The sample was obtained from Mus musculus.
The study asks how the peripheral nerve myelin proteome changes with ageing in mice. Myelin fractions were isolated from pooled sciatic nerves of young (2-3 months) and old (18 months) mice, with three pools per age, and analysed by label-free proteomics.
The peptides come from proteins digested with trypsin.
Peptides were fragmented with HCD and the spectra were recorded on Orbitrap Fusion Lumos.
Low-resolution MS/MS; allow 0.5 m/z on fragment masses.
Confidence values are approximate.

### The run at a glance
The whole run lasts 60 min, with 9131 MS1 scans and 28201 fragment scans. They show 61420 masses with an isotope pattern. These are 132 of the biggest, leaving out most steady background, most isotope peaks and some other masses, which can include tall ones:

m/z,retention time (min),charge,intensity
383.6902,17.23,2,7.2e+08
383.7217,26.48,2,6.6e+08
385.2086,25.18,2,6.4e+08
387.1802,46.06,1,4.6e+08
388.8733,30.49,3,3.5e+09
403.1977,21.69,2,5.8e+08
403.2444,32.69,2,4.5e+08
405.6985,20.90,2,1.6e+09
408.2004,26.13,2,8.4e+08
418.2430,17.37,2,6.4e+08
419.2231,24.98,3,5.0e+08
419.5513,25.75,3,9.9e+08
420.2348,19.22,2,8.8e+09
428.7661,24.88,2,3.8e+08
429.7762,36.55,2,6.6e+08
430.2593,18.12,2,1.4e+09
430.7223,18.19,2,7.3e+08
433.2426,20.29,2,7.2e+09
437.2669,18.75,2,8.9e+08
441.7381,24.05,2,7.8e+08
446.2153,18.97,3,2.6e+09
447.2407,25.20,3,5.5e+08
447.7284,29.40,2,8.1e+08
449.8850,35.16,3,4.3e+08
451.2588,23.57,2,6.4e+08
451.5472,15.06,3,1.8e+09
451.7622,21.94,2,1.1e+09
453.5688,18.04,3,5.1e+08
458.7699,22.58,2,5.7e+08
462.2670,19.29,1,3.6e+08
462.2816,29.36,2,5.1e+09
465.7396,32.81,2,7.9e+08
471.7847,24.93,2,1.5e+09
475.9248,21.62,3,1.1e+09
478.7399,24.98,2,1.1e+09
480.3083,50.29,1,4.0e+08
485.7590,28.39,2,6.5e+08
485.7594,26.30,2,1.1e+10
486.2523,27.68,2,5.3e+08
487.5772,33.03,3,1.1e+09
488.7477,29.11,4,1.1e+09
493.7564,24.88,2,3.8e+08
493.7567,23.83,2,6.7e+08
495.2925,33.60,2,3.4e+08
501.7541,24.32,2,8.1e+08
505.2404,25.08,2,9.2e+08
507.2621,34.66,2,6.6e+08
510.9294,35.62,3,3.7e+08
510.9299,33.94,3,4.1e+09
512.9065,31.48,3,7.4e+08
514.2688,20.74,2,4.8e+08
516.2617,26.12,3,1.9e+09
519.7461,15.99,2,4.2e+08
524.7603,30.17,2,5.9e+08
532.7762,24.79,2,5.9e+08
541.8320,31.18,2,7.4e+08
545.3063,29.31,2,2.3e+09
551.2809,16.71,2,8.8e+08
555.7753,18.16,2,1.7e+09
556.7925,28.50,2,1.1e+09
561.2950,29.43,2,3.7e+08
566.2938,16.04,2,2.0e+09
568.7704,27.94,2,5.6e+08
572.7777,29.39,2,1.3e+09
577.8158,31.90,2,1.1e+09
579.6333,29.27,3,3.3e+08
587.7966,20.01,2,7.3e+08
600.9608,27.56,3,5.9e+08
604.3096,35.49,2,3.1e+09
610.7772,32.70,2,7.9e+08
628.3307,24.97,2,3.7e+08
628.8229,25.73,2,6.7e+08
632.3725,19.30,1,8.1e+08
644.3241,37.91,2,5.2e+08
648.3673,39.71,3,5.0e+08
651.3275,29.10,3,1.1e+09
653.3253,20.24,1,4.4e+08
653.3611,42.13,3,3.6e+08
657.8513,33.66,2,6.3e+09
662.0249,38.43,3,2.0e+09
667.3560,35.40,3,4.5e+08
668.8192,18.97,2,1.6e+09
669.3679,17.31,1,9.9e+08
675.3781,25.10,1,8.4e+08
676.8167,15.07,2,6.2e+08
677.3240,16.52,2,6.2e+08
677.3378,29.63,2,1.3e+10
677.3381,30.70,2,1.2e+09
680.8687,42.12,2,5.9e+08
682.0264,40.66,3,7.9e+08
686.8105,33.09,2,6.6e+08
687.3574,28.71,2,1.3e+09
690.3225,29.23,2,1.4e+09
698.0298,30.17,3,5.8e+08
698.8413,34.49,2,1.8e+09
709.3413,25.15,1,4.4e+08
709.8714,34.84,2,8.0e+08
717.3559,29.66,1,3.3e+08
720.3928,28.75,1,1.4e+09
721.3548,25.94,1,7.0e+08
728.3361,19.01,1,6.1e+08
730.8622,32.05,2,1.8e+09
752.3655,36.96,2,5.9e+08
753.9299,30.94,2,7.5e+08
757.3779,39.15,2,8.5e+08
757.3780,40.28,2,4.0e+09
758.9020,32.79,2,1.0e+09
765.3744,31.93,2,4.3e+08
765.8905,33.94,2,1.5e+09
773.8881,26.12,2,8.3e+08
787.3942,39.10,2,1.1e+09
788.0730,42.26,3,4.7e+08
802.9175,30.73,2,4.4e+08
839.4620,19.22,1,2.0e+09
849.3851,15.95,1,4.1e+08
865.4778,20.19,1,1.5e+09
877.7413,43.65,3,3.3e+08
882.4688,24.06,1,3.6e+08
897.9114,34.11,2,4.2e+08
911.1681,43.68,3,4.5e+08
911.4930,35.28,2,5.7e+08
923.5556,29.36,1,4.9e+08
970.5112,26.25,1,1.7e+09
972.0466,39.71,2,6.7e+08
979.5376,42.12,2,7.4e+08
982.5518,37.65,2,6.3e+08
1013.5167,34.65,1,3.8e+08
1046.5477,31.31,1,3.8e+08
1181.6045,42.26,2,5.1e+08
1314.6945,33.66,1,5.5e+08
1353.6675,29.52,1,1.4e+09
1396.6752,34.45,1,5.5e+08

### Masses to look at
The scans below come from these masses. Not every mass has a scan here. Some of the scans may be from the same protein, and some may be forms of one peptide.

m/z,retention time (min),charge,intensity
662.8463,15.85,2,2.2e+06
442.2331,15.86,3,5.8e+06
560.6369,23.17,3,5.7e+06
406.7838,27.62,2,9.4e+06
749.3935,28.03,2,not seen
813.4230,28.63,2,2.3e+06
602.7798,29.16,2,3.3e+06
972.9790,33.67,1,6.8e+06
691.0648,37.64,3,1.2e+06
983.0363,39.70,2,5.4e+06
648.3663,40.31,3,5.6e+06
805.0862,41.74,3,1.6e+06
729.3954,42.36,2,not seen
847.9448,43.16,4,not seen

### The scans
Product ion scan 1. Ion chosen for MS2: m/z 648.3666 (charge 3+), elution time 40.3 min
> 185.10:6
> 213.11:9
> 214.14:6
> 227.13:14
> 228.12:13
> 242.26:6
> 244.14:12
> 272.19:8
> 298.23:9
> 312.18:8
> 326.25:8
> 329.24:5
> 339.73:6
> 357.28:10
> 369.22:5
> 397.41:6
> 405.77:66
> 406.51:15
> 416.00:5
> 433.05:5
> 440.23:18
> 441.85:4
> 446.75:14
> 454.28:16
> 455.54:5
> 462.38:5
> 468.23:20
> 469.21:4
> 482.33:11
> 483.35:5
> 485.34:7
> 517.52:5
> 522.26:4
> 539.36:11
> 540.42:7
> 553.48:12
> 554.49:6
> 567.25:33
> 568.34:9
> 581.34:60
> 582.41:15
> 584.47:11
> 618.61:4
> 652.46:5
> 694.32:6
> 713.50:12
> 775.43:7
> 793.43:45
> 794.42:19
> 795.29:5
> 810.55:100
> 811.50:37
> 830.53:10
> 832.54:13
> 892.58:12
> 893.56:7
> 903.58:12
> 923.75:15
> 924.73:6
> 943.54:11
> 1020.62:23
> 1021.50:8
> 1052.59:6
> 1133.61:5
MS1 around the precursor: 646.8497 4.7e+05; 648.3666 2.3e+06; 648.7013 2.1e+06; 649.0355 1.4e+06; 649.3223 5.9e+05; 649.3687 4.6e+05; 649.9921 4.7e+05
Peak labels: y2-17 at 227.13, y2 at 244.14, a3 at 298.23, b3 at 326.25, y3 at 357.28, y7^2 at 405.77, a5 at 440.23, b9^2 at 446.75, y8^2 at 462.38, b5 at 468.23, b5 13C at 469.21, y4 at 485.34, a6 at 553.48, b11^2 at 567.25, b6 at 581.34, b6 13C at 582.41, y5 at 584.47, y6 at 713.50, b8-18 at 775.43, b8 at 793.43, b8 13C at 794.42, y7 at 810.55, y7 13C at 811.50, b9 at 892.58, b9 13C at 893.56, y8 at 923.75, y8 13C at 924.73, b10 at 1020.62, b10 13C at 1021.50, b11 at 1133.61
Peptide matches:
* VPEAAIPDVQLPEVQLPK - 99%

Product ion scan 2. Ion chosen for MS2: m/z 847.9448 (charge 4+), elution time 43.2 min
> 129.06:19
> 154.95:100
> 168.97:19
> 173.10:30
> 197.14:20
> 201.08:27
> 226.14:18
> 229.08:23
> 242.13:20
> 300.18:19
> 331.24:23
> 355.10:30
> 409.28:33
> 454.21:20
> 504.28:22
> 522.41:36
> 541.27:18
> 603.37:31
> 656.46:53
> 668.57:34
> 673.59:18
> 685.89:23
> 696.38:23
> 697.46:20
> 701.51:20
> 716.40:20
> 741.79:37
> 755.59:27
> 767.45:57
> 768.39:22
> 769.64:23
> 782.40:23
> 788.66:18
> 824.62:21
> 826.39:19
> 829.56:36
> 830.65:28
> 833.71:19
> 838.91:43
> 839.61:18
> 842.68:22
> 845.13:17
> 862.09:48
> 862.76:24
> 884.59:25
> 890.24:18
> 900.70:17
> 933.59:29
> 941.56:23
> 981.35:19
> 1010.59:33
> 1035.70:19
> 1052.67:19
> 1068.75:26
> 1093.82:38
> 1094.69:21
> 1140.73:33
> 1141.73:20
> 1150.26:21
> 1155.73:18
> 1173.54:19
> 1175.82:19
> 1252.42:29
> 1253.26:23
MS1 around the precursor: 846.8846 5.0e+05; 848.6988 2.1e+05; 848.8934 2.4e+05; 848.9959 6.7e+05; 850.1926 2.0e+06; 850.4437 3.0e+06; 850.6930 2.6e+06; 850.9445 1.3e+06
Peak labels: b2 at 197.14, y3 at 331.24, y6 at 656.46, b7 at 696.38, y7 at 755.59, b8 at 767.45, b8 13C at 768.39, y17^2 at 862.09, y8 at 884.59, b10-18 at 933.59, y9 at 941.56, y20^2 at 1010.59, y10-17 at 1052.67, y11 at 1140.73, y11 13C at 1141.73, b12 at 1155.73
Peptide matches:
* VPTLDVAAPSM[Oxidation]GVDLALPGAEVEAQGEVPEVALK - 90%

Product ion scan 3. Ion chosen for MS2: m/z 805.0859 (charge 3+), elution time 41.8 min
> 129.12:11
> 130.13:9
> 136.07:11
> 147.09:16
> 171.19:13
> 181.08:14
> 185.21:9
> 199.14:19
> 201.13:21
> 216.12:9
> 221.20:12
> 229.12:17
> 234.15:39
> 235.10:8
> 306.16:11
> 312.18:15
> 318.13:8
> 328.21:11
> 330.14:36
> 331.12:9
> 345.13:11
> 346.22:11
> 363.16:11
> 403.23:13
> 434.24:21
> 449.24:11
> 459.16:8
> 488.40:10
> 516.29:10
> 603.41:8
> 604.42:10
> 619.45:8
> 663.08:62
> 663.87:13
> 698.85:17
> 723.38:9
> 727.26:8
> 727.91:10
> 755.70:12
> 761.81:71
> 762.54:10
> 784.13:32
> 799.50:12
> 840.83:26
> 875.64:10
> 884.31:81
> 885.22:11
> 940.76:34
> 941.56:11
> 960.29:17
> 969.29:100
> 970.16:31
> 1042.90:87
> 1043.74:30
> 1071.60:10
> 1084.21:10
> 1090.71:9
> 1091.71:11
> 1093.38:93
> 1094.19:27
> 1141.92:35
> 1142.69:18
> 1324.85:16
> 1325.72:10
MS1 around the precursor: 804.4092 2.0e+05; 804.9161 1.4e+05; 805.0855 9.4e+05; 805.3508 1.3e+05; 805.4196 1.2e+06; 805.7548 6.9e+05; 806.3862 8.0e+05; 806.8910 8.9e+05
Peak labels: y1-18 at 129.12, y1 at 147.09, a2 at 201.13, y2-18 at 216.12, b2 at 229.12, y2 at 234.15, b3-18 at 312.18, b3 at 330.14, y3-18 at 345.13, y3 at 363.16, y4 at 434.24, a4 at 449.24, b4-18 at 459.16, y5-17 or b5-18 at 516.29, y6 at 604.42, a6 at 619.45, y13^2 at 663.08, y14^2 at 727.26, y22^3 at 761.81, y15^2 at 784.13, b16^2 or y16^2 at 840.83, y17^2 at 884.31, y18^2 at 940.76, y19^2 at 969.29, y20^2 at 1042.90, y11 or b10-18 at 1071.60, y21-18^2 at 1084.21, b21^2 at 1090.71, y21^2 at 1093.38, y22^2 at 1141.92
Peptide matches:
* MPTFGLSLLEPRPSGPEAVAESK - 99%

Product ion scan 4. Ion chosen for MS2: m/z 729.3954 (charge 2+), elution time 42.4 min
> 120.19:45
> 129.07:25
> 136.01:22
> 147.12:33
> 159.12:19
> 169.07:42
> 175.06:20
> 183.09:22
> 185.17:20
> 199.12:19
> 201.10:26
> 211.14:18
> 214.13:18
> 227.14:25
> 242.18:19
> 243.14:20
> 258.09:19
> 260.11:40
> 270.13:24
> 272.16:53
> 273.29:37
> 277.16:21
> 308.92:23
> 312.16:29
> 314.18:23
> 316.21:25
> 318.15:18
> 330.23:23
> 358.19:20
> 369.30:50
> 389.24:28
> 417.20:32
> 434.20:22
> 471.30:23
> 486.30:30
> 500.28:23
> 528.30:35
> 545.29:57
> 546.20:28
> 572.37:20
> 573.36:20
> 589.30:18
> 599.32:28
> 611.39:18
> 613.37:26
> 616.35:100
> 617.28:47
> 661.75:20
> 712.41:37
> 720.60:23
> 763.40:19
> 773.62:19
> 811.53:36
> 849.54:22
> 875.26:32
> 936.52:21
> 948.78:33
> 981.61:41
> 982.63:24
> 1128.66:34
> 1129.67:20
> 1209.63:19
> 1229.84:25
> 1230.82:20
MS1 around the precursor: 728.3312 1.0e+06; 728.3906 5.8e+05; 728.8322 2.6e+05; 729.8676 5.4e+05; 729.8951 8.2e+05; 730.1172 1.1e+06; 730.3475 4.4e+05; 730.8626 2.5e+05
Peak labels: Imm-F at 120.19, a2 at 201.10, b2-18 at 211.14, y2 at 272.16, b3-18 at 312.16, b3 at 330.23, y3 at 369.30, y5 at 611.39, precursor-18^2 at 720.60, y7 at 811.53, y9 at 981.61, y9 13C at 982.63, y10 at 1128.66, y10 13C at 1129.67, y11 at 1229.84, y11 13C at 1230.82
Peptide matches:
* MPTFGLSLLEPRP - 99%

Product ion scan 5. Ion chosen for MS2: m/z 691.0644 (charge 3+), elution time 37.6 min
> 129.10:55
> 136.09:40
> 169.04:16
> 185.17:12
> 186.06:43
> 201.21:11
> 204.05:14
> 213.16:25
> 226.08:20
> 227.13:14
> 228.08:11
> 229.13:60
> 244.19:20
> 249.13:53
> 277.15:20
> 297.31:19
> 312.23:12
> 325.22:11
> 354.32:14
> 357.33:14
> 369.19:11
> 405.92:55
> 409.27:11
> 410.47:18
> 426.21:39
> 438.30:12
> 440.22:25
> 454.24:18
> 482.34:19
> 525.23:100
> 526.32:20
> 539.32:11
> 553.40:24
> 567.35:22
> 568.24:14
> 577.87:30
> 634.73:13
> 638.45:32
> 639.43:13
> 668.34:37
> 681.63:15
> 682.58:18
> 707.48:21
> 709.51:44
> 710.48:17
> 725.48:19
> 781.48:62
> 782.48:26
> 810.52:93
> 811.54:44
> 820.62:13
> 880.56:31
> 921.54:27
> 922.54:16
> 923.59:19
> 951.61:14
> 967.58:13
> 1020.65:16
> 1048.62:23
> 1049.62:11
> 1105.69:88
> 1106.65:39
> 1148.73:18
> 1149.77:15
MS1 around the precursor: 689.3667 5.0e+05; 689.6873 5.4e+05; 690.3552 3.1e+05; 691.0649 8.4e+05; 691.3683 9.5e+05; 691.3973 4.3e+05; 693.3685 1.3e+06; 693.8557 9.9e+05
Relative to scan 1, this peptide measures about 128.09 Da heavier. Recurring here: that scan's y2, y3, y7, y7^2 and y8. Moved by the same mass: scan 1's b3 to 454.24 (b4 here), b6 to 709.51 (b7 here), b8 to 921.54 (b9 here), b9 to 1020.65 (b10 here), b10 to 1148.73 (b11 here).
Peak labels: y1-18 at 129.10, y2 at 244.19, a3 at 297.31, b3 at 325.22, y3 at 357.33, y7^2 at 405.92, b4 at 454.24, b5 at 525.23, b7 at 709.51, b7 13C at 710.48, y7 at 810.52, y7 13C at 811.54, b9 at 921.54, y8 at 923.59, b10 at 1020.65, b11 at 1148.73, b11 13C at 1149.77
Peptide matches:
* KVPEAAIPDVQLPEVQLPK - 99%

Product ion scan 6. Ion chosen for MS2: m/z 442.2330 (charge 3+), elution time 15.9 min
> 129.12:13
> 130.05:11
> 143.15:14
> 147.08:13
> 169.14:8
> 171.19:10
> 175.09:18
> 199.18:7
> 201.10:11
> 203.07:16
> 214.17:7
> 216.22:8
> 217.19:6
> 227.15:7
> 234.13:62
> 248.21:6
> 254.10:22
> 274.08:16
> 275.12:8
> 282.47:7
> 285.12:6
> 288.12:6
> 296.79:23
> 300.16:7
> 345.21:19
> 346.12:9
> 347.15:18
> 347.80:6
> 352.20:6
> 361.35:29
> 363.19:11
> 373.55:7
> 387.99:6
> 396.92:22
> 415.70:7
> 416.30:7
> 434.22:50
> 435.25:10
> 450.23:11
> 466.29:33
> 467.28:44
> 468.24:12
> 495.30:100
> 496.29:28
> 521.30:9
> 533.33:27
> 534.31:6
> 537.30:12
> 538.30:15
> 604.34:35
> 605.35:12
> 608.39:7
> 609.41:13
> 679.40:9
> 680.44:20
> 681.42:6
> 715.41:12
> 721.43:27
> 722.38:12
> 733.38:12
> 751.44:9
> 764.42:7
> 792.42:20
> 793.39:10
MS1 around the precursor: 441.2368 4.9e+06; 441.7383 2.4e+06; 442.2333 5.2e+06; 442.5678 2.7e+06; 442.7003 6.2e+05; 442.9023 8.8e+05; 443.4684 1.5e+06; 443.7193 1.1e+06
Compared with scan 3, the neutral mass is about 1088.56 Da lighter. Recurring here: scan 3's y1, y2, y3, y4 and y6.
Peak labels: y1-18 at 129.12, y1 at 147.08, y2-18 at 216.22, y2 at 234.13, b5^2 at 248.21, b2 at 254.10, b6^2 at 296.79, y3-18 at 345.21, b7-18^2 at 352.20, b7^2 at 361.35, y3 at 363.19, b8^2 at 396.92, y8^2 at 415.70, y4 at 434.22, y4 13C at 435.25, a5 at 467.28, b5 at 495.30, b5 13C at 496.29, y5 at 533.33, y5 13C at 534.31, b11-18^2 at 537.30, y6 at 604.34, y6 13C at 605.35, y7-18 at 715.41, b7 at 721.43, b7 13C at 722.38, y7 at 733.38, b8 at 792.42, b8 13C at 793.39
Peptide matches:
* PRPSGPEAVAESK - 99%

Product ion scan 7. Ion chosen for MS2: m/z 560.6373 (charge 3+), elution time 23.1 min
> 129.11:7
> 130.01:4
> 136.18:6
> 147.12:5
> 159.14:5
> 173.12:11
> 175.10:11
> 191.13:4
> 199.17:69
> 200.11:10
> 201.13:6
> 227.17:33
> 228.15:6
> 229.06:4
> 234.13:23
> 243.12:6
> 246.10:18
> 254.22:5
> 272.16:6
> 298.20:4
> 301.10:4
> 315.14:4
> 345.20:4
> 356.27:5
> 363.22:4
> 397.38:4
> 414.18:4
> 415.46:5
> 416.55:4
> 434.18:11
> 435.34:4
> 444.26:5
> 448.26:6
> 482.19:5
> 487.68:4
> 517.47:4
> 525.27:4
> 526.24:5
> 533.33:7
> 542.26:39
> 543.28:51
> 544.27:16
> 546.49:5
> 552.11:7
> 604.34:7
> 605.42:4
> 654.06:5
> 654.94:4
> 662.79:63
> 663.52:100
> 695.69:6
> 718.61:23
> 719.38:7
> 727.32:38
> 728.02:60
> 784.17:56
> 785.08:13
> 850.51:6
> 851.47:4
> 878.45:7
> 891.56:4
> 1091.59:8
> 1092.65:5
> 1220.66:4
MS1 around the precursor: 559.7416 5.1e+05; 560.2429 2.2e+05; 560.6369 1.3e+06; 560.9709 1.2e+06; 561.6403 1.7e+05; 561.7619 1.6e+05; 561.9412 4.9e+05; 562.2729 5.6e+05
Against scan 6, this peptide measures about 355.21 Da heavier. The peaks in common include scan 6's y1, y2, y3, y4, y5 and y6. Shifted by that mass: scan 6's b5 to 850.51 (b8 here).
Peak labels: y1-18 at 129.11, y1 at 147.12, a2 at 199.17, b2 at 227.17, y2 at 234.13, y3-18 at 345.20, b3 at 356.27, y3 at 363.22, b7^2 at 397.38, y4 at 434.18, y9^2 at 444.26, y10^2 at 487.68, y5 at 533.33, y6 at 604.34, y13^2 at 662.79, y14-18^2 at 718.61, y14^2 at 727.32, y15^2 at 784.17, b8 at 850.51, b8 13C at 851.47
Peptide matches:
* LLEPRPSGPEAVAESK - 99%

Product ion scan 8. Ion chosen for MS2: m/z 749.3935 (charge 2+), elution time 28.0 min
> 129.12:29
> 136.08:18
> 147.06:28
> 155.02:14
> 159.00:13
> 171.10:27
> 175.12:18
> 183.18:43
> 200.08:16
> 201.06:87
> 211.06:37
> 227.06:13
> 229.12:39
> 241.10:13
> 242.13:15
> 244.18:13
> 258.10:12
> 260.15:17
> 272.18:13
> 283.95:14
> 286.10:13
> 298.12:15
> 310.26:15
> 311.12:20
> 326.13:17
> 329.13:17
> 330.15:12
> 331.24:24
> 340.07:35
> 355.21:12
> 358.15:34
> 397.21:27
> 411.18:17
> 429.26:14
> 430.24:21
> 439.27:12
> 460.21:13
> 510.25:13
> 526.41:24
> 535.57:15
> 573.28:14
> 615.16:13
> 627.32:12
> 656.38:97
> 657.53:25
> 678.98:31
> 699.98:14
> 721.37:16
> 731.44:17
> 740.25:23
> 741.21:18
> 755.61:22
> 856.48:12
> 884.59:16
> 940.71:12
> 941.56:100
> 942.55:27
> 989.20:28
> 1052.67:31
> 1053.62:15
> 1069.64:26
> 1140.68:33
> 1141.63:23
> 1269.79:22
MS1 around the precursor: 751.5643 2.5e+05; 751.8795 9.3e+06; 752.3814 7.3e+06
Relative to scan 2, this peptide measures about 1890.98 Da lighter. Recurring here: scan 2's y3, y6, y7, y8, y9 and y11.
Peak labels: y1-18 at 129.12, y1 at 147.06, a2 at 201.06, b2-18 at 211.06, b2 at 229.12, y2-18 at 242.13, y2 at 260.15, y3 at 331.24, b3-18 at 340.07, b3 at 358.15, b4-18 at 411.18, b4 at 429.26, y4 at 430.24, y10^2 at 535.57, y6 at 656.38, y6 13C at 657.53, y7 at 755.61, y8 at 884.59, y9 at 941.56, y9 13C at 942.55, y10 at 1069.64, y11 at 1140.68, y11 13C at 1141.63, y12 at 1269.79
Peptide matches:
* EVEAQGEVPEVALK - 99%

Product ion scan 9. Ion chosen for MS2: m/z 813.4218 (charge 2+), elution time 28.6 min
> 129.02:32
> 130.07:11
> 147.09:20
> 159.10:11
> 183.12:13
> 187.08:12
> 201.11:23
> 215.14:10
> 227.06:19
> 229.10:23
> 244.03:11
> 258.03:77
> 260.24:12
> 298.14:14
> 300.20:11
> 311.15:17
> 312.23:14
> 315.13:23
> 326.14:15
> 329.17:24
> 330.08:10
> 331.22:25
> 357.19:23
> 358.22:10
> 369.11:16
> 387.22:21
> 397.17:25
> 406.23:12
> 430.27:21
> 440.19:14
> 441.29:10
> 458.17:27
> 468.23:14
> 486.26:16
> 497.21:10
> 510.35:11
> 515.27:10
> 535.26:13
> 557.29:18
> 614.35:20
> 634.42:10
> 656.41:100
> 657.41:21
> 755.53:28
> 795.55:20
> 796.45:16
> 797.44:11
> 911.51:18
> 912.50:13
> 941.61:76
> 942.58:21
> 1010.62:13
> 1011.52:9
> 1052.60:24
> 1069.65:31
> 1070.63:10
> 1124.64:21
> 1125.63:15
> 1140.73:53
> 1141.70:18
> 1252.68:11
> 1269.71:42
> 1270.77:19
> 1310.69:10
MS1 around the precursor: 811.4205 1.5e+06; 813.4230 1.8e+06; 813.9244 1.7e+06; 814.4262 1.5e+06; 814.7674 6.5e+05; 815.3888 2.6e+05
Against scan 8, this peptide measures about 128.06 Da heavier. Shared peaks include scan 8's y4, y6, y7, y9, y10, y10^2, y11 and y12. Shifted by that mass: scan 8's b2 to 357.19 (b4 here), b3 to 486.26 (b5 here), b4 to 557.29 (b6 here).
Peak labels: b2 at 129.02, y1 at 147.09, b3 at 258.03, y2 at 260.24, a4 at 329.17, y3 at 331.22, b4 at 357.19, y4 at 430.27, a5 at 458.17, b5-18 at 468.23, b5 at 486.26, y10^2 at 535.26, b6 at 557.29, y6 at 656.41, y6 13C at 657.41, y7 at 755.53, y9 at 941.61, y9 13C at 942.58, y10-17 at 1052.60, y10 at 1069.65, y10 13C at 1070.63, y11 at 1140.73, y11 13C at 1141.70, y12-17 at 1252.68, y12 at 1269.71, y12 13C at 1270.77
Peptide matches:
* GAEVEAQGEVPEVALK - 99%

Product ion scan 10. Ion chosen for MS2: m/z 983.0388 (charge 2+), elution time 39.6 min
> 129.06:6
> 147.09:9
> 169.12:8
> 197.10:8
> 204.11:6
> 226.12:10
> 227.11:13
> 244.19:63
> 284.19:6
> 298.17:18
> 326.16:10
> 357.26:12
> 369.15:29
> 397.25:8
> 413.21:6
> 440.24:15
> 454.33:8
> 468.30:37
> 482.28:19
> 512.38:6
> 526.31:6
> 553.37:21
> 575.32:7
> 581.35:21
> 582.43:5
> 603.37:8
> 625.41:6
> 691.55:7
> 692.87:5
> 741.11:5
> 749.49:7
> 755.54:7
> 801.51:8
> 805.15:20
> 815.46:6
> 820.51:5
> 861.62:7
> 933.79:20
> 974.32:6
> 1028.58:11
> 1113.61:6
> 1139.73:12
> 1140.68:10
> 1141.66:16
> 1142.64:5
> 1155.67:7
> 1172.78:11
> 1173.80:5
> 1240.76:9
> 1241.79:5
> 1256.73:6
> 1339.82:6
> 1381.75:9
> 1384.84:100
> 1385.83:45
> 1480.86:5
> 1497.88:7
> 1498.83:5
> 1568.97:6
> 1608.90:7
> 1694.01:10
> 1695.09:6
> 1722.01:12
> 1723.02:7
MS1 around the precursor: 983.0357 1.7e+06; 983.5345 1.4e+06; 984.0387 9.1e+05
Relative to scan 1, the neutral mass is about 21.99 Da heavier. Recurring here: that scan's b3, b5, b6, y2 and y3. Shifted by that mass: scan 1's b8 to 815.46, b11 to 1155.67.
Peak labels: y1-18 at 129.06, y1 at 147.09, a2 at 169.12, b2 at 197.10, y2-18 at 226.12, y2-17 at 227.11, y2 at 244.19, a3 at 298.17, b3 at 326.16, y3 at 357.26, a4 at 369.15, b4 at 397.25, a5 at 440.24, b5 at 468.30, y9^2 at 526.31, a6 at 553.37, b6 at 581.35, b6 13C at 582.43, y12^2 at 692.87, y13^2 at 749.49, b8 at 815.46, y15^2 at 820.51, y17^2 at 933.79, b11 at 1155.67, b13 at 1381.75, y12 at 1384.84, y12 13C at 1385.83, y13 at 1497.88, y13 13C at 1498.83, y14 at 1568.97, b15 at 1608.90, a16 at 1694.01, b16 at 1722.01, b16 13C at 1723.02
Peptide matches:
* VPEAAIPDVQLPEVQLPK with a sodium ion in place of a proton (+21.982 Da); the site is not settled - 90%

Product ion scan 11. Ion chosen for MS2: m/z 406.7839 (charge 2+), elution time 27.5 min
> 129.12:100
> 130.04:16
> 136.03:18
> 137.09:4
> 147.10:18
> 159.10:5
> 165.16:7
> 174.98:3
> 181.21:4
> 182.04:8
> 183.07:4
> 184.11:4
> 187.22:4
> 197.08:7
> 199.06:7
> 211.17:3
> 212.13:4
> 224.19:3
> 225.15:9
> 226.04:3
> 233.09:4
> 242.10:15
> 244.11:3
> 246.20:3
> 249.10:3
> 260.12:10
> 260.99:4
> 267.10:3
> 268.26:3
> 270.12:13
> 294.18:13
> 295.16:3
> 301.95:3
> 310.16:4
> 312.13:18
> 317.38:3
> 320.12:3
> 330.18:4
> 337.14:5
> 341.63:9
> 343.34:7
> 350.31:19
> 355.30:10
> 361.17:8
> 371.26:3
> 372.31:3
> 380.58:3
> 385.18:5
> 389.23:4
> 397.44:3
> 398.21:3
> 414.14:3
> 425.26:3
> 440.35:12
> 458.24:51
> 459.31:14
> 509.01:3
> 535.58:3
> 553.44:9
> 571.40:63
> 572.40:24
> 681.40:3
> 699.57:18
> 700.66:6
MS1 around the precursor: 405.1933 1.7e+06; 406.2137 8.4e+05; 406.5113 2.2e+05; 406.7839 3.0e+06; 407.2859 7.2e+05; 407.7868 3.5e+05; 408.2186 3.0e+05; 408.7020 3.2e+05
Peak labels: y1-18 at 129.12, y1 at 147.10, b2-18 at 224.19, b2-17 at 225.15, b2 at 242.10, y2 at 260.12, y6^2 at 350.31, b3 at 355.30, y3 at 361.17, y4-18 at 440.35, y4 at 458.24, y4 13C at 459.31, b5 at 553.44, y5 at 571.40, y5 13C at 572.40, y6-18 at 681.40, y6 at 699.57, y6 13C at 700.66
Peptide matches:
* LKLPTLK - 99%

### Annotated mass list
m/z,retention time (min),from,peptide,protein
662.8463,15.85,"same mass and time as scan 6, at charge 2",PRPSGPEAVAESK,Prx
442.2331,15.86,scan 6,PRPSGPEAVAESK,Prx
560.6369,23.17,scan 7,LLEPRPSGPEAVAESK,Prx
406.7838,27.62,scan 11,LKLPTLK,Prx
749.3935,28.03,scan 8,EVEAQGEVPEVALK,Prx
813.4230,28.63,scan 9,GAEVEAQGEVPEVALK,Prx
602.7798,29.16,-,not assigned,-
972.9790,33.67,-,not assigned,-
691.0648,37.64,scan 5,KVPEAAIPDVQLPEVQLPK,Prx
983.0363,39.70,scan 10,"VPEAAIPDVQLPEVQLPK and a sodium ion in place of a proton (+21.982 Da), position not fixed by the fragments",Prx
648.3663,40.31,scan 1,VPEAAIPDVQLPEVQLPK,Prx
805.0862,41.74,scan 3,MPTFGLSLLEPRPSGPEAVAESK,Prx
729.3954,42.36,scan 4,MPTFGLSLLEPRP,Prx
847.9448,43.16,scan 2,VPTLDVAAPSM[Oxidation]GVDLALPGAEVEAQGEVPEVALK,Prx

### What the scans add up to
- Scans 1, 2, 3, 4, 5, 6, 7, 8, 9, 10 and 11: 10 peptides of Periaxin (Prx, O55103). These scans cover residues 323-356, 393-422 and 455-473 of its 1391 residues.